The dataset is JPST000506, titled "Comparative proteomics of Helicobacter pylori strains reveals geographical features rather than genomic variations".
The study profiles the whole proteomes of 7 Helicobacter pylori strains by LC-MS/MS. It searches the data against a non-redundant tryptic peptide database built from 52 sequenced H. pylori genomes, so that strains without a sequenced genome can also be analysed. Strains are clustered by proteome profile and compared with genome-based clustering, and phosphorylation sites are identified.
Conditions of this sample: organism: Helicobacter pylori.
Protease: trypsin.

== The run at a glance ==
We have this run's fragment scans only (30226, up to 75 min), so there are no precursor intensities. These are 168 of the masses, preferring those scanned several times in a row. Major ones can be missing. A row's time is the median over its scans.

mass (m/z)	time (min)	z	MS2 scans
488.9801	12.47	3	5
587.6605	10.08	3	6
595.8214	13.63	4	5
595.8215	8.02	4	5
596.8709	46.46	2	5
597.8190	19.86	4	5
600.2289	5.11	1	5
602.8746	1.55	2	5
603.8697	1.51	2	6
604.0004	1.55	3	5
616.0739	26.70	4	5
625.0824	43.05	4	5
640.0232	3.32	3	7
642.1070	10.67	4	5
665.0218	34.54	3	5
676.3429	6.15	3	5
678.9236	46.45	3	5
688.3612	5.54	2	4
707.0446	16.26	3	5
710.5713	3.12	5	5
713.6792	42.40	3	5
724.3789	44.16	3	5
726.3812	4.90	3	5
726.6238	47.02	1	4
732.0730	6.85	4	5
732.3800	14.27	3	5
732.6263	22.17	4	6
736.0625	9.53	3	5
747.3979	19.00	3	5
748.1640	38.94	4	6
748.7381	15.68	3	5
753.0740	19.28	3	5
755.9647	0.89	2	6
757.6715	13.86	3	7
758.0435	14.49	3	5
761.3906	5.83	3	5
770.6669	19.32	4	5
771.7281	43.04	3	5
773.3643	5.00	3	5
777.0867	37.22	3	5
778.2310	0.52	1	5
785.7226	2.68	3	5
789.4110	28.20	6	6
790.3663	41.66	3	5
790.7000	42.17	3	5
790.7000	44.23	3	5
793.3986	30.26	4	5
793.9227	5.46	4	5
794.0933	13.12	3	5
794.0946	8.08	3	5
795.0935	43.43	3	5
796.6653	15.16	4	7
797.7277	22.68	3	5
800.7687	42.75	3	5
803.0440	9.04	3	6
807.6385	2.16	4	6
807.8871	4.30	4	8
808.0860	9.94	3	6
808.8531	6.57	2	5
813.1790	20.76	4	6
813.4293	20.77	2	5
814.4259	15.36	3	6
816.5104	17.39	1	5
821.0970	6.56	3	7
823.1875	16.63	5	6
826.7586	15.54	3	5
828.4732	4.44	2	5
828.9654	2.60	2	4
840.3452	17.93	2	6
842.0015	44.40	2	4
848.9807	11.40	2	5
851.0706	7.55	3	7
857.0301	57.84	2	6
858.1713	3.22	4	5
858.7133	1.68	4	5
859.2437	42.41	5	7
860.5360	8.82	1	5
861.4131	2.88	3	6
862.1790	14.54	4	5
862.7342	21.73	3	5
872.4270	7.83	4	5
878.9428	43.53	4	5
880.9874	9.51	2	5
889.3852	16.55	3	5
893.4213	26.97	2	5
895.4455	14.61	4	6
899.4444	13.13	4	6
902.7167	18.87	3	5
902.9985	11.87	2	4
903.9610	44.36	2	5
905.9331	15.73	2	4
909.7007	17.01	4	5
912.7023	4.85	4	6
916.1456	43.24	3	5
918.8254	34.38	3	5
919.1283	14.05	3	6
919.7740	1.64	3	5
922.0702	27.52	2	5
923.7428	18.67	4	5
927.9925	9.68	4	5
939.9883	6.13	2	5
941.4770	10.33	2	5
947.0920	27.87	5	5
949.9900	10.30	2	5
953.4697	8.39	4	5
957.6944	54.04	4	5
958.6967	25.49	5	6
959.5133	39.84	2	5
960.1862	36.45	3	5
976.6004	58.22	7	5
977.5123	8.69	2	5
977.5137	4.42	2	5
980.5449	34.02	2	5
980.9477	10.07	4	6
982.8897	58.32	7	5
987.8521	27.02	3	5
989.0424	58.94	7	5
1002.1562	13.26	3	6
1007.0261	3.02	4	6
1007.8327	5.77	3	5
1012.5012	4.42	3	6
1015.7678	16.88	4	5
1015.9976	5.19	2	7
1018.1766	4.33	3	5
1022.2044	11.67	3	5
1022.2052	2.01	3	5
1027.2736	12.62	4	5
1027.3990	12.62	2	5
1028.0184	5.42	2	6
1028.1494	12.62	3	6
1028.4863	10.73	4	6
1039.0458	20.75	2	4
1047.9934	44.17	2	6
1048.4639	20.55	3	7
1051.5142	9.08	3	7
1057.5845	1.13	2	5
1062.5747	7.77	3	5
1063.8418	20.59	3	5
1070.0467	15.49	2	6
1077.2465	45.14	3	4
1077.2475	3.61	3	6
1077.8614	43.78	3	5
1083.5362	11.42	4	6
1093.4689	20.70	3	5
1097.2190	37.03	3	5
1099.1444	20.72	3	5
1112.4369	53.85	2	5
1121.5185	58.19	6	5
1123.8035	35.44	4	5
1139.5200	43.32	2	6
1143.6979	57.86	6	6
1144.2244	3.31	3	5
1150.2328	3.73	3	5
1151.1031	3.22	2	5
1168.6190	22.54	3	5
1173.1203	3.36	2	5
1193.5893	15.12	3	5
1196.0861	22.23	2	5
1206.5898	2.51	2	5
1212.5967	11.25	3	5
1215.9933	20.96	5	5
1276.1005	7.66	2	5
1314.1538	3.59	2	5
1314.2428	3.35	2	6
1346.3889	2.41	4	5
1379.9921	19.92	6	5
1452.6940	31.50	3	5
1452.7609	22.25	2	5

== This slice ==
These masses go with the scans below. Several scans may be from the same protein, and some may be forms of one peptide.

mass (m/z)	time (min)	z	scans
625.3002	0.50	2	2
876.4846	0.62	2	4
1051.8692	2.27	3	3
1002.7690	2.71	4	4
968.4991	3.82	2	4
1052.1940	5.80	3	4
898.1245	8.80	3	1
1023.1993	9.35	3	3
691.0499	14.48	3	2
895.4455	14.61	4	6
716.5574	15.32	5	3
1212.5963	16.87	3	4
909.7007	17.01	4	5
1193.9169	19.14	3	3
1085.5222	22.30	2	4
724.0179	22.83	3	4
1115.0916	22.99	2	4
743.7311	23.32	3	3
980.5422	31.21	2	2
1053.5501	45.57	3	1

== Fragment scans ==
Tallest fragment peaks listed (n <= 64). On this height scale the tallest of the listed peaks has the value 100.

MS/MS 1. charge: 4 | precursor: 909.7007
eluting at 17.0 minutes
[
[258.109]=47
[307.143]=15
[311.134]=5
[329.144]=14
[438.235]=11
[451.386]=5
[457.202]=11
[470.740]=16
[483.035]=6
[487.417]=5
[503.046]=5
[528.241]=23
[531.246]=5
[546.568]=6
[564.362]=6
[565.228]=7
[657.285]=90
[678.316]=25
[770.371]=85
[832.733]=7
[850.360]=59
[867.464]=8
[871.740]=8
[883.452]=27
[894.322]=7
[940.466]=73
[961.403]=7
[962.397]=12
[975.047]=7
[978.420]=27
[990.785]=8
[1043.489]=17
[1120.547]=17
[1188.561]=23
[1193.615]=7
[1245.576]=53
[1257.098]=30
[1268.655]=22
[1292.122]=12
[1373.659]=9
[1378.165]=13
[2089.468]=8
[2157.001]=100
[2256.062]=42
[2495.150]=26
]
Rank 1: [+57.0215]-AEAQAEILGLAQQVANNFHSIQGPIQGDLEEC[+57.0215]K (leaning)
Interpreted peaks:
[
[258.109]=47 b2
[307.143]=15 y2
[311.134]=5 b3-18
[329.144]=14 b3
[438.235]=11 ?
[451.386]=5 ?
[457.202]=11 b4
[470.740]=16 ?
[483.035]=6 ?
[487.417]=5 ?
[503.046]=5 ?
[528.241]=23 b5
[531.246]=5 ?
[546.568]=6 ?
[564.362]=6 ?
[565.228]=7 y4
[657.285]=90 b6
[678.316]=25 y5
[770.371]=85 b7
[832.733]=7 ?
[850.360]=59 y7
[867.464]=8 ?
[871.740]=8 ?
[883.452]=27 b8
[894.322]=7 ?
[940.466]=73 b9
[961.403]=7 y8-17
[962.397]=12 ?
[975.047]=7 ?
[978.420]=27 y8
[990.785]=8 ?
[1043.489]=17 y18(2+)
[1120.547]=17 ?
[1188.561]=23 y10
[1193.615]=7 ?
[1245.576]=53 y11
[1257.098]=30 ?
[1268.655]=22 ?
[1292.122]=12 y23(2+)
[1373.659]=9 y12
[1378.165]=13 ?
[2089.468]=8 ?
[2157.001]=100 y19
[2256.062]=42 y20
[2495.150]=26 y22-17
]

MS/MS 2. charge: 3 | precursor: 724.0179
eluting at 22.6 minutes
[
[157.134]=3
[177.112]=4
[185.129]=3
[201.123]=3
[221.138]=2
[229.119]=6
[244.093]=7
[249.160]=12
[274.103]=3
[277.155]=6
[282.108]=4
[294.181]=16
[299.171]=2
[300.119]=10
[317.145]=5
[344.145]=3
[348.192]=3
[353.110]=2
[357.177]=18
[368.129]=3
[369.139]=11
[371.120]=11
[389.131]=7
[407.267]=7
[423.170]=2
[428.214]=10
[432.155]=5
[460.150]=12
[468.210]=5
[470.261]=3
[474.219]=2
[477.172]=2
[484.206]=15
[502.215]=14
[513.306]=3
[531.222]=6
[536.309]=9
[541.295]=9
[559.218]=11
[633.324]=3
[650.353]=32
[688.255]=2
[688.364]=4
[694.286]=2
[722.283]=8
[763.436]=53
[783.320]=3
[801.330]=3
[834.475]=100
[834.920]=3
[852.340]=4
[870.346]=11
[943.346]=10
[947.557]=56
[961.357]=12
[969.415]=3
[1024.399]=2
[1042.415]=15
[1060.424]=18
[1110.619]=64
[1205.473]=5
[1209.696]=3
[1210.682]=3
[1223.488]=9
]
Rank 1: IDDGTPSDC[+57.0215]VYLAINELFK (confident)
Interpreted peaks:
[
[157.134]=3 int(LA-28)
[177.112]=4 ?
[185.129]=3 int(LA)
[201.123]=3 a2
[221.138]=2 ?
[229.119]=6 b2
[244.093]=7 int(NE)
[249.160]=12 ?
[274.103]=3 int(DGT)
[277.155]=6 y2-17
[282.108]=4 int(PSD-18)
[294.181]=16 y2
[299.171]=2 int(AIN)
[300.119]=10 int(PSD)
[317.145]=5 ?
[344.145]=3 b3
[348.192]=3 int(YLA)
[353.110]=2 ?
[357.177]=18 int(INE)
[368.129]=3 ?
[369.139]=11 ?
[371.120]=11 ?
[389.131]=7 int(DDGT)
[407.267]=7 y3
[423.170]=2 int(C[+57.0215]VY)
[428.214]=10 int(AINE)
[432.155]=5 ?
[460.150]=12 int(PSDC[+57.0215])
[468.210]=5 ?
[470.261]=3 int(INEL)
[474.219]=2 a5
[477.172]=2 ?
[484.206]=15 b5-18
[502.215]=14 b5
[513.306]=3 ?
[531.222]=6 ?
[536.309]=9 y4
[541.295]=9 ?
[559.218]=11 int(PSDC[+57.0215]V)
[633.324]=3 y5-17
[650.353]=32 y5
[688.255]=2 ?
[688.364]=4 ?
[694.286]=2 ?
[722.283]=8 int(PSDC[+57.0215]VY)
[763.436]=53 y6
[783.320]=3 b8-18
[801.330]=3 b8
[834.475]=100 y7
[834.920]=3 y14(2+)
[852.340]=4 ?
[870.346]=11 ?
[943.346]=10 b9-18
[947.557]=56 y8
[961.357]=12 b9
[969.415]=3 ?
[1024.399]=2 ?
[1042.415]=15 b10-18
[1060.424]=18 b10
[1110.619]=64 y9
[1205.473]=5 b11-18
[1209.696]=3 y10
[1210.682]=3 ?
[1223.488]=9 b11
]

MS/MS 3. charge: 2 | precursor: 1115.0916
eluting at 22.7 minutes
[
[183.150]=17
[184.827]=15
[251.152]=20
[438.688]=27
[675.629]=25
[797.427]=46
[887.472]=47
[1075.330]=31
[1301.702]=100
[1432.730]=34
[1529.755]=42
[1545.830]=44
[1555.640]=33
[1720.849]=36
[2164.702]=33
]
Rank 1: LPSKEELMGMLLSVWTAPAR (tentative)
Interpreted peaks:
[
[183.150]=17 a2
[184.827]=15 ?
[251.152]=20 ?
[438.688]=27 ?
[675.629]=25 ?
[797.427]=46 b7
[887.472]=47 y8
[1075.330]=31 ?
[1301.702]=100 y12
[1432.730]=34 y13
[1529.755]=42 ?
[1545.830]=44 y14
[1555.640]=33 ?
[1720.849]=36 ?
[2164.702]=33 ?
]

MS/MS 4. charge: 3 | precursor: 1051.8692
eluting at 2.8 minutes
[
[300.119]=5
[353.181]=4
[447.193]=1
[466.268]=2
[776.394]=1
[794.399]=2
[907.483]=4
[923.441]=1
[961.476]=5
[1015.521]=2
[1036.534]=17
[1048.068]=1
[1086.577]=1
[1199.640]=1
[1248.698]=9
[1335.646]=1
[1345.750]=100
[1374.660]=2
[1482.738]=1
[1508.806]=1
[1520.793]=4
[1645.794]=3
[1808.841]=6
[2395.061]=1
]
Rank 1: IEEVHSVLEPSDFYYPPNGLFFEIALK (fairly confident)
Interpreted peaks:
[
[300.119]=5 int(PSD)
[353.181]=4 ?
[447.193]=1 ?
[466.268]=2 ?
[776.394]=1 b7-18
[794.399]=2 b7
[907.483]=4 b8
[923.441]=1 ?
[961.476]=5 ?
[1015.521]=2 ?
[1036.534]=17 b9
[1048.068]=1 ?
[1086.577]=1 ?
[1199.640]=1 ?
[1248.698]=9 y11
[1335.646]=1 b12
[1345.750]=100 y12
[1374.660]=2 ?
[1482.738]=1 b13
[1508.806]=1 y13
[1520.793]=4 ?
[1645.794]=3 b14
[1808.841]=6 b15
[2395.061]=1 ?
]

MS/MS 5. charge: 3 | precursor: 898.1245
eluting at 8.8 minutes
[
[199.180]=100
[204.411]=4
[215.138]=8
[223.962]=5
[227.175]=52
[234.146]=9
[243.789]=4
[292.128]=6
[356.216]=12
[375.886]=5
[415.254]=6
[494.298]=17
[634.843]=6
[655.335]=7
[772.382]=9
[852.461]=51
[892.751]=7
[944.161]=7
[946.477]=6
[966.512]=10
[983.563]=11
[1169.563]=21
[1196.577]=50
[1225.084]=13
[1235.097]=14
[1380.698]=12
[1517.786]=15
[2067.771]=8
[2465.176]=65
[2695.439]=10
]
Rank 1: LLESETM[+15.9949]ELLHAITENPNFLFSK (fairly confident)
Interpreted peaks:
[
[199.180]=100 a2
[204.411]=4 ?
[215.138]=8 int(IT)
[223.962]=5 ?
[227.175]=52 b2
[234.146]=9 y2
[243.789]=4 ?
[292.128]=6 ?
[356.216]=12 b3
[375.886]=5 ?
[415.254]=6 ?
[494.298]=17 y4
[634.843]=6 ?
[655.335]=7 y11(2+)
[772.382]=9 ?
[852.461]=51 y7
[892.751]=7 ?
[944.161]=7 ?
[946.477]=6 ?
[966.512]=10 y8
[983.563]=11 ?
[1169.563]=21 ?
[1196.577]=50 y10
[1225.084]=13 y21-17(2+)
[1235.097]=14 ?
[1380.698]=12 y12
[1517.786]=15 y13
[2067.771]=8 ?
[2465.176]=65 ?
[2695.439]=10 ?
]

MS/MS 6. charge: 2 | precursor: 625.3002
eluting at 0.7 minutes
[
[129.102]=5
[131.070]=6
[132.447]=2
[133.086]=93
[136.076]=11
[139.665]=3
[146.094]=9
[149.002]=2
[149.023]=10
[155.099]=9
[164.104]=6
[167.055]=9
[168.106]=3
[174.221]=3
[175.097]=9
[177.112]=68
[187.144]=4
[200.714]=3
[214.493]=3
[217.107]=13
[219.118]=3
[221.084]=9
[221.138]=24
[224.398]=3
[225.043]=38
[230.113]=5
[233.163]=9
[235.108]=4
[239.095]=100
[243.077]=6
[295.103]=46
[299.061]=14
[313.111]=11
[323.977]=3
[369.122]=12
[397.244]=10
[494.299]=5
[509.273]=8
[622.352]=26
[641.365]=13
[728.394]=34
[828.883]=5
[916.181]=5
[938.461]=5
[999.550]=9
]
Rank 1: QMDFSFFSLK (fairly confident)
Interpreted peaks:
[
[129.102]=5 y1-18
[131.070]=6 ?
[132.447]=2 ?
[133.086]=93 ?
[136.076]=11 ?
[139.665]=3 ?
[146.094]=9 ?
[149.002]=2 ?
[149.023]=10 ?
[155.099]=9 ?
[164.104]=6 ?
[167.055]=9 ?
[168.106]=3 ?
[174.221]=3 ?
[175.097]=9 ?
[177.112]=68 ?
[187.144]=4 ?
[200.714]=3 ?
[214.493]=3 ?
[217.107]=13 ?
[219.118]=3 ?
[221.084]=9 ?
[221.138]=24 ?
[224.398]=3 ?
[225.043]=38 ?
[230.113]=5 ?
[233.163]=9 ?
[235.108]=4 ?
[239.095]=100 ?
[243.077]=6 b2-17
[295.103]=46 ?
[299.061]=14 ?
[313.111]=11 ?
[323.977]=3 ?
[369.122]=12 ?
[397.244]=10 ?
[494.299]=5 y4
[509.273]=8 ?
[622.352]=26 ?
[641.365]=13 y5
[728.394]=34 y6
[828.883]=5 ?
[916.181]=5 ?
[938.461]=5 ?
[999.550]=9 ?
]

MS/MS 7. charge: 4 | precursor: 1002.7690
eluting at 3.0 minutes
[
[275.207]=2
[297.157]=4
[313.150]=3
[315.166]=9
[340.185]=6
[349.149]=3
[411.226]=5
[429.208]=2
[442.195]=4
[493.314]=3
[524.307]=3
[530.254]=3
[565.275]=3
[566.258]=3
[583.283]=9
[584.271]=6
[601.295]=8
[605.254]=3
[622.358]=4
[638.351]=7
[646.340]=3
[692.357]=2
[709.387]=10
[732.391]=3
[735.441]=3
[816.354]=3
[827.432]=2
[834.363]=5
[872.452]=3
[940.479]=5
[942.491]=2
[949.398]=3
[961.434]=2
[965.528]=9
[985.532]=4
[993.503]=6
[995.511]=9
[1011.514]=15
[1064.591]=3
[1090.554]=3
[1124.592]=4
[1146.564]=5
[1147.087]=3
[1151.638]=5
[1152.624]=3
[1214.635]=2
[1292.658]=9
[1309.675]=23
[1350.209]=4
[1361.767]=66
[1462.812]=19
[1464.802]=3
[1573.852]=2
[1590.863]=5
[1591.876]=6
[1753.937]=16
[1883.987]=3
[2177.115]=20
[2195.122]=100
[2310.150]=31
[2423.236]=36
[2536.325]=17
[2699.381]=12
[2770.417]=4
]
Rank 1: NSINTAPLEALNAYLLDPNTEYQTPLKSAEIEAFKK at M+1 (fairly confident)
Interpreted peaks:
[
[275.207]=2 y2
[297.157]=4 b3-18
[313.150]=3 int(PNT)
[315.166]=9 b3
[340.185]=6 int(PLE)
[349.149]=3 int(NAY)
[411.226]=5 int(APLE)
[429.208]=2 b4
[442.195]=4 int(PNTE)
[493.314]=3 y4
[524.307]=3 int(PLEAL)
[530.254]=3 b5
[565.275]=3 ?
[566.258]=3 ?
[583.283]=9 b6-18
[584.271]=6 b6-17
[601.295]=8 b6
[605.254]=3 int(PNTEY)
[622.358]=4 y5
[638.351]=7 int(PLEALN)
[646.340]=3 ?
[692.357]=2 ?
[709.387]=10 ?
[732.391]=3 ?
[735.441]=3 y6
[816.354]=3 ?
[827.432]=2 ?
[834.363]=5 ?
[872.452]=3 ?
[940.479]=5 b9
[942.491]=2 ?
[949.398]=3 ?
[961.434]=2 ?
[965.528]=9 ?
[985.532]=4 ?
[993.503]=6 b10-18
[995.511]=9 ?
[1011.514]=15 b10
[1064.591]=3 ?
[1090.554]=3 ?
[1124.592]=4 b11
[1146.564]=5 y20-17(2+)
[1147.087]=3 ?
[1151.638]=5 ?
[1152.624]=3 ?
[1214.635]=2 ?
[1292.658]=9 b13-17
[1309.675]=23 b13
[1350.209]=4 ?
[1361.767]=66 ?
[1462.812]=19 ?
[1464.802]=3 ?
[1573.852]=2 ?
[1590.863]=5 ?
[1591.876]=6 ?
[1753.937]=16 ?
[1883.987]=3 ?
[2177.115]=20 y19-17
[2195.122]=100 ?
[2310.150]=31 ?
[2423.236]=36 ?
[2536.325]=17 ?
[2699.381]=12 ?
[2770.417]=4 ?
]

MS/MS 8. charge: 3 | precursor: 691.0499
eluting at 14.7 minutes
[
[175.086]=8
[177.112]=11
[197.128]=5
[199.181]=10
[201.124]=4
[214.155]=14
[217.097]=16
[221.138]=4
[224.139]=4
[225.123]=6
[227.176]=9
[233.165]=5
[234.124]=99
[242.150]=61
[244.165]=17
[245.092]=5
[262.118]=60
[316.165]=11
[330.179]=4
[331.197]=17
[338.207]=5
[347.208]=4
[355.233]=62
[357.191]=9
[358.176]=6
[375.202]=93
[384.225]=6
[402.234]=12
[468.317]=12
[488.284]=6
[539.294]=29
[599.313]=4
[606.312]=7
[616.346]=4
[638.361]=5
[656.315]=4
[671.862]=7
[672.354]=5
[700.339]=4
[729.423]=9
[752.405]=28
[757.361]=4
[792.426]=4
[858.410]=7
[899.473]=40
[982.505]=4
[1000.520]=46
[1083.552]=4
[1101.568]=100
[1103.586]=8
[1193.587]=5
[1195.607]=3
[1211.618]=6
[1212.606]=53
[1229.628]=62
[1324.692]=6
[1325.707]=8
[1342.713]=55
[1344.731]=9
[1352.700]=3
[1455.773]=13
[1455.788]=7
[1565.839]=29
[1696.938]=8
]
Rank 1: NFLLQILQTQFNAHASPK at M+1 (leaning); else NFLLQILQTQFN[+0.9840]AHASPK (doubtful)
Interpreted peaks (best match):
[
[175.086]=8 ?
[177.112]=11 ?
[197.128]=5 ?
[199.181]=10 ?
[201.124]=4 ?
[214.155]=14 ?
[217.097]=16 ?
[221.138]=4 ?
[224.139]=4 ?
[225.123]=6 ?
[227.176]=9 ?
[233.165]=5 ?
[234.124]=99 a2
[242.150]=61 ?
[244.165]=17 y2
[245.092]=5 b2-17
[262.118]=60 b2
[316.165]=11 ?
[330.179]=4 ?
[331.197]=17 y3
[338.207]=5 ?
[347.208]=4 a3
[355.233]=62 int(LLQ)
[357.191]=9 b3-18
[358.176]=6 b3-17
[375.202]=93 b3
[384.225]=6 y4-18
[402.234]=12 y4
[468.317]=12 int(LLQI)
[488.284]=6 b4
[539.294]=29 y5
[599.313]=4 b5-17
[606.312]=7 ?
[616.346]=4 b5
[638.361]=5 ?
[656.315]=4 ?
[671.862]=7 ?
[672.354]=5 ?
[700.339]=4 ?
[729.423]=9 b6
[752.405]=28 ?
[757.361]=4 ?
[792.426]=4 ?
[858.410]=7 ?
[899.473]=40 ?
[982.505]=4 ?
[1000.520]=46 ?
[1083.552]=4 ?
[1101.568]=100 ?
[1103.586]=8 ?
[1193.587]=5 ?
[1195.607]=3 ?
[1211.618]=6 ?
[1212.606]=53 ?
[1229.628]=62 ?
[1324.692]=6 ?
[1325.707]=8 ?
[1342.713]=55 ?
[1344.731]=9 ?
[1352.700]=3 ?
[1455.773]=13 ?
[1455.788]=7 ?
[1565.839]=29 ?
[1696.938]=8 ?
]

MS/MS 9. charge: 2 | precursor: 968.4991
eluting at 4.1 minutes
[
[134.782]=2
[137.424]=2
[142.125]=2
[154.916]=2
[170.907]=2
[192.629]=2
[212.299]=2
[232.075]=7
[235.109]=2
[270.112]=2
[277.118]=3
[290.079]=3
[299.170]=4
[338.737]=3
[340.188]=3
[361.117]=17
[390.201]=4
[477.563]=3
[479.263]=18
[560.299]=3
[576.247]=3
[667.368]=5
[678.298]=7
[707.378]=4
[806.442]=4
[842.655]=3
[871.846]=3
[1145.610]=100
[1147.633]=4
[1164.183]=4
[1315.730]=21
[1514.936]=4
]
Rank 1: unknown

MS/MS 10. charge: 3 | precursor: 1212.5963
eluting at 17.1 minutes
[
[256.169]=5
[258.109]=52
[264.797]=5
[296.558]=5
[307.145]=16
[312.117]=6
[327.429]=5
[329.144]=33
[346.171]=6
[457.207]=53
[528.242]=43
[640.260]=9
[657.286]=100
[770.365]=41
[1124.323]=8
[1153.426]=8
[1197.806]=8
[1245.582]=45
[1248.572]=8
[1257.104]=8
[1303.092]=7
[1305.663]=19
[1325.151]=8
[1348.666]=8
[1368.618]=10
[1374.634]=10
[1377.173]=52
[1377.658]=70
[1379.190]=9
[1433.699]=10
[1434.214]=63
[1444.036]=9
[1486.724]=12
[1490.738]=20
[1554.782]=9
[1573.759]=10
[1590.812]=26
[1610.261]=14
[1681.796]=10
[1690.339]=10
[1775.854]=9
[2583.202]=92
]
Rank 1: [+57.0215]-AEAQAEILGLAQQVANNFHSIQGPIQGDLEEC[+57.0215]K (tentative)
Interpreted peaks:
[
[256.169]=5 ?
[258.109]=52 b2
[264.797]=5 ?
[296.558]=5 ?
[307.145]=16 y2
[312.117]=6 ?
[327.429]=5 ?
[329.144]=33 b3
[346.171]=6 ?
[457.207]=53 b4
[528.242]=43 b5
[640.260]=9 b6-17
[657.286]=100 b6
[770.365]=41 b7
[1124.323]=8 ?
[1153.426]=8 ?
[1197.806]=8 ?
[1245.582]=45 y11
[1248.572]=8 ?
[1257.104]=8 ?
[1303.092]=7 ?
[1305.663]=19 ?
[1325.151]=8 ?
[1348.666]=8 y24(2+)
[1368.618]=10 ?
[1374.634]=10 ?
[1377.173]=52 y25(2+)
[1377.658]=70 ?
[1379.190]=9 ?
[1433.699]=10 y26(2+)
[1434.214]=63 ?
[1444.036]=9 ?
[1486.724]=12 y13
[1490.738]=20 ?
[1554.782]=9 y28(2+)
[1573.759]=10 y14
[1590.812]=26 ?
[1610.261]=14 ?
[1681.796]=10 ?
[1690.339]=10 ?
[1775.854]=9 ?
[2583.202]=92 ?
]

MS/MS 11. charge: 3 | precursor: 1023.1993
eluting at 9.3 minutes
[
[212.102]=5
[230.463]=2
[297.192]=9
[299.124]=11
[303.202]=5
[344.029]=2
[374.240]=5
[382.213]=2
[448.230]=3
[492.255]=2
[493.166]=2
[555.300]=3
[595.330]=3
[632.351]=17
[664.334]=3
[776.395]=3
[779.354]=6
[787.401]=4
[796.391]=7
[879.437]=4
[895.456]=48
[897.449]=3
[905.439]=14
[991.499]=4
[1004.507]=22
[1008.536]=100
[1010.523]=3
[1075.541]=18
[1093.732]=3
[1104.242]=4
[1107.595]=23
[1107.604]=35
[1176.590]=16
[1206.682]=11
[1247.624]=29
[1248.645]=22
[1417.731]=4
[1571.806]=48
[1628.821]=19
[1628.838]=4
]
Rank 1: [+42.0106]-MDQEILDVLIVGAGPGGIATAVEC[+57.0215]EIAGVK (fairly confident)
Interpreted peaks:
[
[212.102]=5 int(GPG)
[230.463]=2 ?
[297.192]=9 ?
[299.124]=11 ?
[303.202]=5 y3
[344.029]=2 ?
[374.240]=5 y4
[382.213]=2 ?
[448.230]=3 ?
[492.255]=2 ?
[493.166]=2 ?
[555.300]=3 ?
[595.330]=3 ?
[632.351]=17 ?
[664.334]=3 ?
[776.395]=3 y7
[779.354]=6 ?
[787.401]=4 ?
[796.391]=7 ?
[879.437]=4 ?
[895.456]=48 ?
[897.449]=3 ?
[905.439]=14 y8
[991.499]=4 ?
[1004.507]=22 y9
[1008.536]=100 ?
[1010.523]=3 ?
[1075.541]=18 y10
[1093.732]=3 ?
[1104.242]=4 ?
[1107.595]=23 ?
[1107.604]=35 ?
[1176.590]=16 y11
[1206.682]=11 ?
[1247.624]=29 y12
[1248.645]=22 ?
[1417.731]=4 y14
[1571.806]=48 y16
[1628.821]=19 ?
[1628.838]=4 y17
]

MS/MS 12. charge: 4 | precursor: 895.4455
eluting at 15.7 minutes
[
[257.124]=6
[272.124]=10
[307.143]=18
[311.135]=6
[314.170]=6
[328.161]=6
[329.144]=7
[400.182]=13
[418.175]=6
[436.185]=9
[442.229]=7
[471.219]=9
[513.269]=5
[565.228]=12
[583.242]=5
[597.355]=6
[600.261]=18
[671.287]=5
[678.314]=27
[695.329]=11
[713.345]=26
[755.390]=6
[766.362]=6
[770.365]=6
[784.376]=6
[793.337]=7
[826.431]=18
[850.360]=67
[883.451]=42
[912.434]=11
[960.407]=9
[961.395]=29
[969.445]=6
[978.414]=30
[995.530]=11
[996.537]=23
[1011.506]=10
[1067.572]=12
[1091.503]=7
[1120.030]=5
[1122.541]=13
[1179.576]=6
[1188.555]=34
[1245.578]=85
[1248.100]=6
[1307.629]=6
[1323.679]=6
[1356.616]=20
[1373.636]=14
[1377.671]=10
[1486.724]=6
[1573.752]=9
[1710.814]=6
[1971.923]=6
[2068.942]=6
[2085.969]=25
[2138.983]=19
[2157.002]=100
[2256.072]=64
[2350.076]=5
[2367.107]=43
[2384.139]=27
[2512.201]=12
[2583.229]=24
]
Rank 1: AEAQAEILGLAQQVANNFHSIQGPIQGDLEEC[+57.0215]K (confident)
Interpreted peaks:
[
[257.124]=6 int(QQ)
[272.124]=10 b3
[307.143]=18 y2
[311.135]=6 int(EAQ-18)
[314.170]=6 int(AEI)
[328.161]=6 int(AQQ)
[329.144]=7 int(EAQ)
[400.182]=13 b4
[418.175]=6 y3-18
[436.185]=9 y3
[442.229]=7 int(QAEI)
[471.219]=9 b5
[513.269]=5 ?
[565.228]=12 y4
[583.242]=5 ?
[597.355]=6 ?
[600.261]=18 b6
[671.287]=5 ?
[678.314]=27 y5
[695.329]=11 b7-18
[713.345]=26 b7
[755.390]=6 ?
[766.362]=6 ?
[770.365]=6 ?
[784.376]=6 ?
[793.337]=7 y6
[826.431]=18 b8
[850.360]=67 y7
[883.451]=42 b9
[912.434]=11 ?
[960.407]=9 y8-18
[961.395]=29 y8-17
[969.445]=6 ?
[978.414]=30 y8
[995.530]=11 ?
[996.537]=23 b10
[1011.506]=10 ?
[1067.572]=12 b11
[1091.503]=7 y9
[1120.030]=5 y20-17(2+)
[1122.541]=13 ?
[1179.576]=6 ?
[1188.555]=34 y10
[1245.578]=85 y11
[1248.100]=6 ?
[1307.629]=6 ?
[1323.679]=6 b13
[1356.616]=20 y12-17
[1373.636]=14 y12
[1377.671]=10 ?
[1486.724]=6 y13
[1573.752]=9 y14
[1710.814]=6 y15
[1971.923]=6 y17
[2068.942]=6 y18-17
[2085.969]=25 y18
[2138.983]=19 y19-18
[2157.002]=100 y19
[2256.072]=64 y20
[2350.076]=5 ?
[2367.107]=43 y21-17
[2384.139]=27 y21
[2512.201]=12 y22
[2583.229]=24 y23
]

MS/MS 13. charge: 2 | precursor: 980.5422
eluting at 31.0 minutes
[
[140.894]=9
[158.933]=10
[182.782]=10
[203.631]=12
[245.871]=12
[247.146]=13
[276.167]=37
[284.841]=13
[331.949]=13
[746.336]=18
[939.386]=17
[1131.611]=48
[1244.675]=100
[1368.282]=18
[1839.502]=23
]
Rank 1: VFLENILTLENAVLDTR (fairly confident)
Interpreted peaks:
[
[140.894]=9 ?
[158.933]=10 ?
[182.782]=10 ?
[203.631]=12 ?
[245.871]=12 ?
[247.146]=13 b2
[276.167]=37 y2
[284.841]=13 ?
[331.949]=13 ?
[746.336]=18 ?
[939.386]=17 ?
[1131.611]=48 y10
[1244.675]=100 y11
[1368.282]=18 ?
[1839.502]=23 ?
]

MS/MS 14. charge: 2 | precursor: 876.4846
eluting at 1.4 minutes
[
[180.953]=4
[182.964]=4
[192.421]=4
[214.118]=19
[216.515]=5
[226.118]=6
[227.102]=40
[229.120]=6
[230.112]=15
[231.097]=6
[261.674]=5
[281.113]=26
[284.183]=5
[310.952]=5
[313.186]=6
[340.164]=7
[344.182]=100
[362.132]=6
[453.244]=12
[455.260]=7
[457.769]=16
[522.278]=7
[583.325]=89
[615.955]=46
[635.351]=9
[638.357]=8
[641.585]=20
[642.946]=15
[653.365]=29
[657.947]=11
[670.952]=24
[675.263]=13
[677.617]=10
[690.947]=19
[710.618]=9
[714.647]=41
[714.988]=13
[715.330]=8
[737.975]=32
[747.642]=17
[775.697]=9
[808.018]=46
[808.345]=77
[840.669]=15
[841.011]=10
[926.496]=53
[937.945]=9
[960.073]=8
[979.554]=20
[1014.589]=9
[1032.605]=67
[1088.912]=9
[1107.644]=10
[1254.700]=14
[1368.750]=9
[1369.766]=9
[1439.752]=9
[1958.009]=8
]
Rank 1: VNVANFQFLFNLGLR (fairly confident)
Interpreted peaks:
[
[180.953]=4 ?
[182.964]=4 ?
[192.421]=4 ?
[214.118]=19 b2
[216.515]=5 ?
[226.118]=6 ?
[227.102]=40 ?
[229.120]=6 ?
[230.112]=15 ?
[231.097]=6 ?
[261.674]=5 ?
[281.113]=26 ?
[284.183]=5 ?
[310.952]=5 ?
[313.186]=6 b3
[340.164]=7 ?
[344.182]=100 ?
[362.132]=6 ?
[453.244]=12 ?
[455.260]=7 ?
[457.769]=16 ?
[522.278]=7 ?
[583.325]=89 ?
[615.955]=46 ?
[635.351]=9 ?
[638.357]=8 ?
[641.585]=20 ?
[642.946]=15 ?
[653.365]=29 ?
[657.947]=11 ?
[670.952]=24 ?
[675.263]=13 ?
[677.617]=10 ?
[690.947]=19 ?
[710.618]=9 ?
[714.647]=41 ?
[714.988]=13 ?
[715.330]=8 ?
[737.975]=32 ?
[747.642]=17 ?
[775.697]=9 ?
[808.018]=46 ?
[808.345]=77 ?
[840.669]=15 ?
[841.011]=10 ?
[926.496]=53 ?
[937.945]=9 ?
[960.073]=8 ?
[979.554]=20 y8
[1014.589]=9 ?
[1032.605]=67 ?
[1088.912]=9 ?
[1107.644]=10 y9
[1254.700]=14 y10
[1368.750]=9 y11
[1369.766]=9 ?
[1439.752]=9 y12
[1958.009]=8 ?
]

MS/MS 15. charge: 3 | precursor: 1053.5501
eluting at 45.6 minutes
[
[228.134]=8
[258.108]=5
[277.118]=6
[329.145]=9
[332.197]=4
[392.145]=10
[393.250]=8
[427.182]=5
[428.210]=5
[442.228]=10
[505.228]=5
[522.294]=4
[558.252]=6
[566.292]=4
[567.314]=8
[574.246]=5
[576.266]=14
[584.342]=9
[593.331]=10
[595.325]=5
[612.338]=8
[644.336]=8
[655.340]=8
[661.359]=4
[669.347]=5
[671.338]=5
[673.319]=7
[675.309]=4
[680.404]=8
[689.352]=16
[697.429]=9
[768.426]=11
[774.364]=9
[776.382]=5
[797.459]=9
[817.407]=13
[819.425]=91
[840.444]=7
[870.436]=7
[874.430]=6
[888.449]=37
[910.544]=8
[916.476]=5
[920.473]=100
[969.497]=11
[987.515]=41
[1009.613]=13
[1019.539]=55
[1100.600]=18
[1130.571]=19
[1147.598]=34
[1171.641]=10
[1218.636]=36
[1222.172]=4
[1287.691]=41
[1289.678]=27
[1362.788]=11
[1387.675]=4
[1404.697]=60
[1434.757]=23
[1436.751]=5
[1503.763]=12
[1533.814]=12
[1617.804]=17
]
Rank 1: ALFEDIQAVIAEQLNVDAAQVTPEAEFVK (confident)
Interpreted peaks:
[
[228.134]=8 int(LN)
[258.108]=5 int(EQ)
[277.118]=6 int(FE)
[329.145]=9 int(AEQ)
[332.197]=4 b3
[392.145]=10 int(FED)
[393.250]=8 y3
[427.182]=5 int(PEAE)
[428.210]=5 ?
[442.228]=10 int(IAEQ)
[505.228]=5 int(LFED)
[522.294]=4 y4
[558.252]=6 b5-18
[566.292]=4 ?
[567.314]=8 ?
[574.246]=5 ?
[576.266]=14 b5
[584.342]=9 ?
[593.331]=10 y5
[595.325]=5 ?
[612.338]=8 ?
[644.336]=8 ?
[655.340]=8 ?
[661.359]=4 a6
[669.347]=5 ?
[671.338]=5 b6-18
[673.319]=7 int(PEAEFV)
[675.309]=4 ?
[680.404]=8 ?
[689.352]=16 b6
[697.429]=9 ?
[768.426]=11 ?
[774.364]=9 ?
[776.382]=5 ?
[797.459]=9 ?
[817.407]=13 b7
[819.425]=91 y7
[840.444]=7 ?
[870.436]=7 b8-18
[874.430]=6 ?
[888.449]=37 b8
[910.544]=8 ?
[916.476]=5 ?
[920.473]=100 y8
[969.497]=11 b9-18
[987.515]=41 b9
[1009.613]=13 ?
[1019.539]=55 y9
[1100.600]=18 b10
[1130.571]=19 y10-17
[1147.598]=34 y10
[1171.641]=10 b11
[1218.636]=36 y11
[1222.172]=4 ?
[1287.691]=41 ?
[1289.678]=27 y12
[1362.788]=11 ?
[1387.675]=4 y13-17
[1404.697]=60 y13
[1434.757]=23 ?
[1436.751]=5 ?
[1503.763]=12 y14
[1533.814]=12 ?
[1617.804]=17 y15
]

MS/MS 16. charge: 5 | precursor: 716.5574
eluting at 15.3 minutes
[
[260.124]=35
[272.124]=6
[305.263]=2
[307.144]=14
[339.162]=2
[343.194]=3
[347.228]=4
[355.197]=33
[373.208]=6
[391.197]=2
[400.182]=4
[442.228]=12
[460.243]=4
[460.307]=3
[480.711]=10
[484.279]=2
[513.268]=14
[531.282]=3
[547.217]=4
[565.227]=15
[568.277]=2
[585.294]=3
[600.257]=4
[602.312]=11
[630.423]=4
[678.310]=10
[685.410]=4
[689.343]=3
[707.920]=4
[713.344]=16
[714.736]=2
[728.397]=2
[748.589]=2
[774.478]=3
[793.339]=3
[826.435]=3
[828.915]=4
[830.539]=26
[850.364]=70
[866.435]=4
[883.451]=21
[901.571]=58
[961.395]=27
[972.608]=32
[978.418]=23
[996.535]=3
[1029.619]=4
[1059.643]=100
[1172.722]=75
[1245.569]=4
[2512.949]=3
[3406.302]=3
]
Same neutral mass as scan 12, at another charge and at about the same time. The peaks in common include scan 12's b10, y2, y4, y5, y6, y7, y8 and y11.
Rank 1: AEAQAEILGLAQQVANNFHSIQGPIQGDLEEC[+57.0215]K (fairly confident)
Interpreted peaks:
[
[260.124]=35 ?
[272.124]=6 b3
[305.263]=2 ?
[307.144]=14 y2
[339.162]=2 ?
[343.194]=3 ?
[347.228]=4 ?
[355.197]=33 ?
[373.208]=6 ?
[391.197]=2 ?
[400.182]=4 b4
[442.228]=12 int(QAEI)
[460.243]=4 ?
[460.307]=3 ?
[480.711]=10 y8-18(2+)
[484.279]=2 ?
[513.268]=14 ?
[531.282]=3 ?
[547.217]=4 y4-18
[565.227]=15 y4
[568.277]=2 ?
[585.294]=3 ?
[600.257]=4 b6
[602.312]=11 ?
[630.423]=4 ?
[678.310]=10 y5
[685.410]=4 ?
[689.343]=3 ?
[707.920]=4 ?
[713.344]=16 b7
[714.736]=2 ?
[728.397]=2 ?
[748.589]=2 ?
[774.478]=3 ?
[793.339]=3 y6
[826.435]=3 b8
[828.915]=4 ?
[830.539]=26 ?
[850.364]=70 y7
[866.435]=4 ?
[883.451]=21 b9
[901.571]=58 ?
[961.395]=27 y8-17
[972.608]=32 ?
[978.418]=23 y8
[996.535]=3 b10
[1029.619]=4 ?
[1059.643]=100 ?
[1172.722]=75 ?
[1245.569]=4 y11
[2512.949]=3 ?
[3406.302]=3 ?
]

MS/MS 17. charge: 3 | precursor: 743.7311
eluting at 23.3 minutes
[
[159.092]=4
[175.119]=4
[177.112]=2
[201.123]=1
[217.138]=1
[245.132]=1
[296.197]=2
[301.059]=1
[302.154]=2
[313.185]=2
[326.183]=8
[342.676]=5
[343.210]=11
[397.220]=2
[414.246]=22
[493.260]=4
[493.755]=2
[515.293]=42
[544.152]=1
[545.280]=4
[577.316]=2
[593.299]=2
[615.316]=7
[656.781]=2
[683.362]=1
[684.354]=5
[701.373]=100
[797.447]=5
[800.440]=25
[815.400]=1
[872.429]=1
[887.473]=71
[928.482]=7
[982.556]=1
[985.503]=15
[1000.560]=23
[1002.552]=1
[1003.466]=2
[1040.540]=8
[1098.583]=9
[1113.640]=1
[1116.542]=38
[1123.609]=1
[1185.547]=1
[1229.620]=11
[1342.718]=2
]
Rank 1: LPSKEELMGMLLSVWTAPAR (confident)
Interpreted peaks:
[
[159.092]=4 Imm-W
[175.119]=4 y1
[177.112]=2 ?
[201.123]=1 int(LS)
[217.138]=1 int(LM-28)
[245.132]=1 int(LM)
[296.197]=2 ?
[301.059]=1 ?
[302.154]=2 int(LMG)
[313.185]=2 int(PSK)
[326.183]=8 y3-17
[342.676]=5 ?
[343.210]=11 y3
[397.220]=2 y4-17
[414.246]=22 y4
[493.260]=4 b9(2+)
[493.755]=2 ?
[515.293]=42 y5
[544.152]=1 ?
[545.280]=4 ?
[577.316]=2 ?
[593.299]=2 ?
[615.316]=7 b11(2+)
[656.781]=2 ?
[683.362]=1 y6-18
[684.354]=5 b6
[701.373]=100 y6
[797.447]=5 b7
[800.440]=25 y7
[815.400]=1 ?
[872.429]=1 ?
[887.473]=71 y8
[928.482]=7 b8
[982.556]=1 y9-18
[985.503]=15 b9
[1000.560]=23 y9
[1002.552]=1 ?
[1003.466]=2 ?
[1040.540]=8 ?
[1098.583]=9 ?
[1113.640]=1 y10
[1116.542]=38 b10
[1123.609]=1 ?
[1185.547]=1 ?
[1229.620]=11 b11
[1342.718]=2 b12
]

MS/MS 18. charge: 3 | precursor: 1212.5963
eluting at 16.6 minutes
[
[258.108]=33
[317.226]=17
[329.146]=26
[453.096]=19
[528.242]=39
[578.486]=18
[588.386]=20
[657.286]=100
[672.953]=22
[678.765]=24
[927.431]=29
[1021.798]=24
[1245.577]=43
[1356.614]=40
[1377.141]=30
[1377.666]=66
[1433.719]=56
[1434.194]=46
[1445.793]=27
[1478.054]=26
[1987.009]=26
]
Rank 1: [+57.0215]-AEAQAEILGLAQQVANNFHSIQGPIQGDLEEC[+57.0215]K (doubtful)
Interpreted peaks:
[
[258.108]=33 b2
[317.226]=17 ?
[329.146]=26 b3
[453.096]=19 ?
[528.242]=39 b5
[578.486]=18 ?
[588.386]=20 ?
[657.286]=100 b6
[672.953]=22 ?
[678.765]=24 ?
[927.431]=29 ?
[1021.798]=24 ?
[1245.577]=43 y11
[1356.614]=40 y12-17
[1377.141]=30 ?
[1377.666]=66 ?
[1433.719]=56 y26(2+)
[1434.194]=46 ?
[1445.793]=27 ?
[1478.054]=26 ?
[1987.009]=26 ?
]

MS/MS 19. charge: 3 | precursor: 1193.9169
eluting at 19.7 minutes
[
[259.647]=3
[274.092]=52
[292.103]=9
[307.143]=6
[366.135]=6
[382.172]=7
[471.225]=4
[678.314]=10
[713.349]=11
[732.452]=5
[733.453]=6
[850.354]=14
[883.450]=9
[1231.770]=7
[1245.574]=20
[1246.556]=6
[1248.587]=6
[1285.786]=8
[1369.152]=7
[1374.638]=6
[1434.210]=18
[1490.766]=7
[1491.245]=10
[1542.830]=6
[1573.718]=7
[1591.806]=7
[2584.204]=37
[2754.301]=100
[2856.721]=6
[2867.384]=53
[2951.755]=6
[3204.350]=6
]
Rank 1: AEAQAEILGLAQQVANNFHSIQ[+0.9840]GPIQGDLEEC[+57.0215]K (doubtful); else AEAQAEILGLAQQVANN[+0.9840]FHSIQGPIQGDLEEC[+57.0215]K (doubtful); else AEAQAEILGLAQQVAN[+0.9840]NFHSIQGPIQGDLEEC[+57.0215]K (doubtful); else AEAQAEILGLAQ[+0.9840]QVANNFHSIQGPIQGDLEEC[+57.0215]K (doubtful)
Interpreted peaks (best match):
[
[259.647]=3 ?
[274.092]=52 ?
[292.103]=9 ?
[307.143]=6 y2
[366.135]=6 ?
[382.172]=7 b4-18
[471.225]=4 b5
[678.314]=10 y5
[713.349]=11 b7
[732.452]=5 ?
[733.453]=6 ?
[850.354]=14 y7
[883.450]=9 b9
[1231.770]=7 ?
[1245.574]=20 y11
[1246.556]=6 ?
[1248.587]=6 y22-17(2+)
[1285.786]=8 ?
[1369.152]=7 y25-17(2+)
[1374.638]=6 y12
[1434.210]=18 y26(2+)
[1490.766]=7 y27(2+)
[1491.245]=10 ?
[1542.830]=6 ?
[1573.718]=7 ?
[1591.806]=7 ?
[2584.204]=37 y23
[2754.301]=100 y25
[2856.721]=6 ?
[2867.384]=53 y26
[2951.755]=6 ?
[3204.350]=6 ?
]

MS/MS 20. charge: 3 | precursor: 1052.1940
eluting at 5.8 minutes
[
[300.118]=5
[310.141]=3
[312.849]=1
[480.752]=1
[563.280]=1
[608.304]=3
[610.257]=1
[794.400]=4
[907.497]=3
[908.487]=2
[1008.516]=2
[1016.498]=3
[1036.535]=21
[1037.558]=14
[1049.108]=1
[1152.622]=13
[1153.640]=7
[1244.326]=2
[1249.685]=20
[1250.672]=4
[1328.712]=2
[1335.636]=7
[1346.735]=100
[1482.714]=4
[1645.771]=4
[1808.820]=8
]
Against scan 4, the neutral mass is about 0.97 Da heavier. Recurring here: scan 4's b7, b8, b9, b12, b13, b14 and b15. Moved by the same mass: that scan's y11 to 1249.685, y12 to 1346.735.
Rank 1: IEEVHSVLEPSDFYYPPN[+0.9840]GLFFEIALK (leaning)
Interpreted peaks:
[
[300.118]=5 int(PSD)
[310.141]=3 int(PPN[+0.9840])
[312.849]=1 ?
[480.752]=1 ?
[563.280]=1 ?
[608.304]=3 b5
[610.257]=1 ?
[794.400]=4 b7
[907.497]=3 b8
[908.487]=2 ?
[1008.516]=2 ?
[1016.498]=3 ?
[1036.535]=21 b9
[1037.558]=14 ?
[1049.108]=1 ?
[1152.622]=13 y10
[1153.640]=7 ?
[1244.326]=2 ?
[1249.685]=20 y11
[1250.672]=4 ?
[1328.712]=2 y12-18
[1335.636]=7 b12
[1346.735]=100 y12
[1482.714]=4 b13
[1645.771]=4 b14
[1808.820]=8 b15
]

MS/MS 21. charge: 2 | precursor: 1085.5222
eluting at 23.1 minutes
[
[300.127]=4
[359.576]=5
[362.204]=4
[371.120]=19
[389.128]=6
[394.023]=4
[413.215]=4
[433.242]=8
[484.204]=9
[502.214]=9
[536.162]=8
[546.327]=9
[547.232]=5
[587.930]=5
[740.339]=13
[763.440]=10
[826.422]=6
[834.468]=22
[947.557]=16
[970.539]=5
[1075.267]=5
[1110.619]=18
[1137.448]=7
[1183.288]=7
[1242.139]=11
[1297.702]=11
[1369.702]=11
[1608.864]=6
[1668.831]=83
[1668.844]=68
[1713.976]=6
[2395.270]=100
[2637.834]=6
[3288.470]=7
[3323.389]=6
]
Same neutral mass as scan 2, at another charge and at about the same time. The peaks in common include scan 2's b5, y6, y7, y8 and y9.
Rank 1: IDDGTPSDC[+57.0215]VYLAINELFK (fairly confident)
Interpreted peaks:
[
[300.127]=4 ?
[359.576]=5 ?
[362.204]=4 ?
[371.120]=19 ?
[389.128]=6 int(DDGT)
[394.023]=4 ?
[413.215]=4 ?
[433.242]=8 ?
[484.204]=9 b5-18
[502.214]=9 b5
[536.162]=8 ?
[546.327]=9 ?
[547.232]=5 ?
[587.930]=5 ?
[740.339]=13 ?
[763.440]=10 y6
[826.422]=6 ?
[834.468]=22 y7
[947.557]=16 y8
[970.539]=5 ?
[1075.267]=5 ?
[1110.619]=18 y9
[1137.448]=7 ?
[1183.288]=7 ?
[1242.139]=11 ?
[1297.702]=11 ?
[1369.702]=11 ?
[1608.864]=6 ?
[1668.831]=83 y14
[1668.844]=68 ?
[1713.976]=6 ?
[2395.270]=100 ?
[2637.834]=6 ?
[3288.470]=7 ?
[3323.389]=6 ?
]

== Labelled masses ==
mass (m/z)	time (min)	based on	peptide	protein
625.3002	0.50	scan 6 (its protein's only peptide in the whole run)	QMDFSFFSLK	OriC activity response regulator (A0A2T6NZ40) (rests on one peptide)
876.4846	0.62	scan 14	VNVANFQFLFNLGLR	a variant or close relative of SabA N-terminal extracellular adhesion domain-containing protein (A0AAX0RKH3)
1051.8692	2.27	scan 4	IEEVHSVLEPSDFYYPPNGLFFEIALK	dnaB
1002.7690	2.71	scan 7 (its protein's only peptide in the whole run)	NSINTAPLEALNAYLLDPNTEYQTPLKSAEIEAFKK at M+1	a variant or close relative of tal (rests on one peptide)
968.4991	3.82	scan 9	unlabelled	-
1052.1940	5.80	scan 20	IEEVHSVLEPSDFYYPPN[+0.9840]GLFFEIALK (uncertain)	dnaB, if the peptide is right
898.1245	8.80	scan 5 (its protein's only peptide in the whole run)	LLESETM[+15.9949]ELLHAITENPNFLFSK	a variant or close relative of cag13 (rests on one peptide)
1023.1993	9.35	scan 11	[+42.0106]-MDQEILDVLIVGAGPGGIATAVEC[+57.0215]EIAGVK	NAD(P)/FAD-dependent oxidoreductase (A0AAW8XE08)
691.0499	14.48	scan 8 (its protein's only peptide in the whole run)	NFLLQILQTQFNAHASPK at M+1 (uncertain)	a variant or close relative of UDP-N-acetylmuramoyl-tripeptide--D-alanyl-D-alanine ligase (A0AB37V2E2) (rests on one peptide)
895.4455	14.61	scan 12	AEAQAEILGLAQQVANNFHSIQGPIQGDLEEC[+57.0215]K	a variant or close relative of SabA N-terminal extracellular adhesion domain-containing protein (A0AAX0RKH3)
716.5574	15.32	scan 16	AEAQAEILGLAQQVANNFHSIQGPIQGDLEEC[+57.0215]K	a variant or close relative of SabA N-terminal extracellular adhesion domain-containing protein (A0AAX0RKH3)
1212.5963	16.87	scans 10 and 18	[+57.0215]-AEAQAEILGLAQQVANNFHSIQGPIQGDLEEC[+57.0215]K (only a guess)	a variant or close relative of SabA N-terminal extracellular adhesion domain-containing protein (A0AAX0RKH3), if the peptide is right
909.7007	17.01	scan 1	[+57.0215]-AEAQAEILGLAQQVANNFHSIQGPIQGDLEEC[+57.0215]K (uncertain)	a variant or close relative of SabA N-terminal extracellular adhesion domain-containing protein (A0AAX0RKH3), if the peptide is right
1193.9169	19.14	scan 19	AEAQAEILGLAQQVANNFHSIQ[+0.9840]GPIQGDLEEC[+57.0215]K (only a guess)	a variant or close relative of SabA N-terminal extracellular adhesion domain-containing protein (A0AAX0RKH3), if the peptide is right
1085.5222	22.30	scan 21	IDDGTPSDC[+57.0215]VYLAINELFK	surE
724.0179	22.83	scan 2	IDDGTPSDC[+57.0215]VYLAINELFK	surE
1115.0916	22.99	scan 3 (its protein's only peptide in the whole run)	LPSKEELMGMLLSVWTAPAR (uncertain)	rplJ, if the peptide is right (rests on one peptide)
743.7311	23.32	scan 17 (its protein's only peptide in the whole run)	LPSKEELMGMLLSVWTAPAR	rplJ (rests on one peptide)
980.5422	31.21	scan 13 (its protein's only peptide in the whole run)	VFLENILTLENAVLDTR	Cytosine-specific methyltransferase (A0AAW8XF48) (rests on one peptide)
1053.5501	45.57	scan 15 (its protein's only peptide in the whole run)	ALFEDIQAVIAEQLNVDAAQVTPEAEFVK	acpP (rests on one peptide)

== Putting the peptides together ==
- Scans 12, 14 and 16: 2 peptides of SabA N-terminal extracellular adhesion domain-containing protein (BB432_01705, A0AAX0RKH3) or of its close relatives. Scans 1, 10, 18 and 19 may belong here too.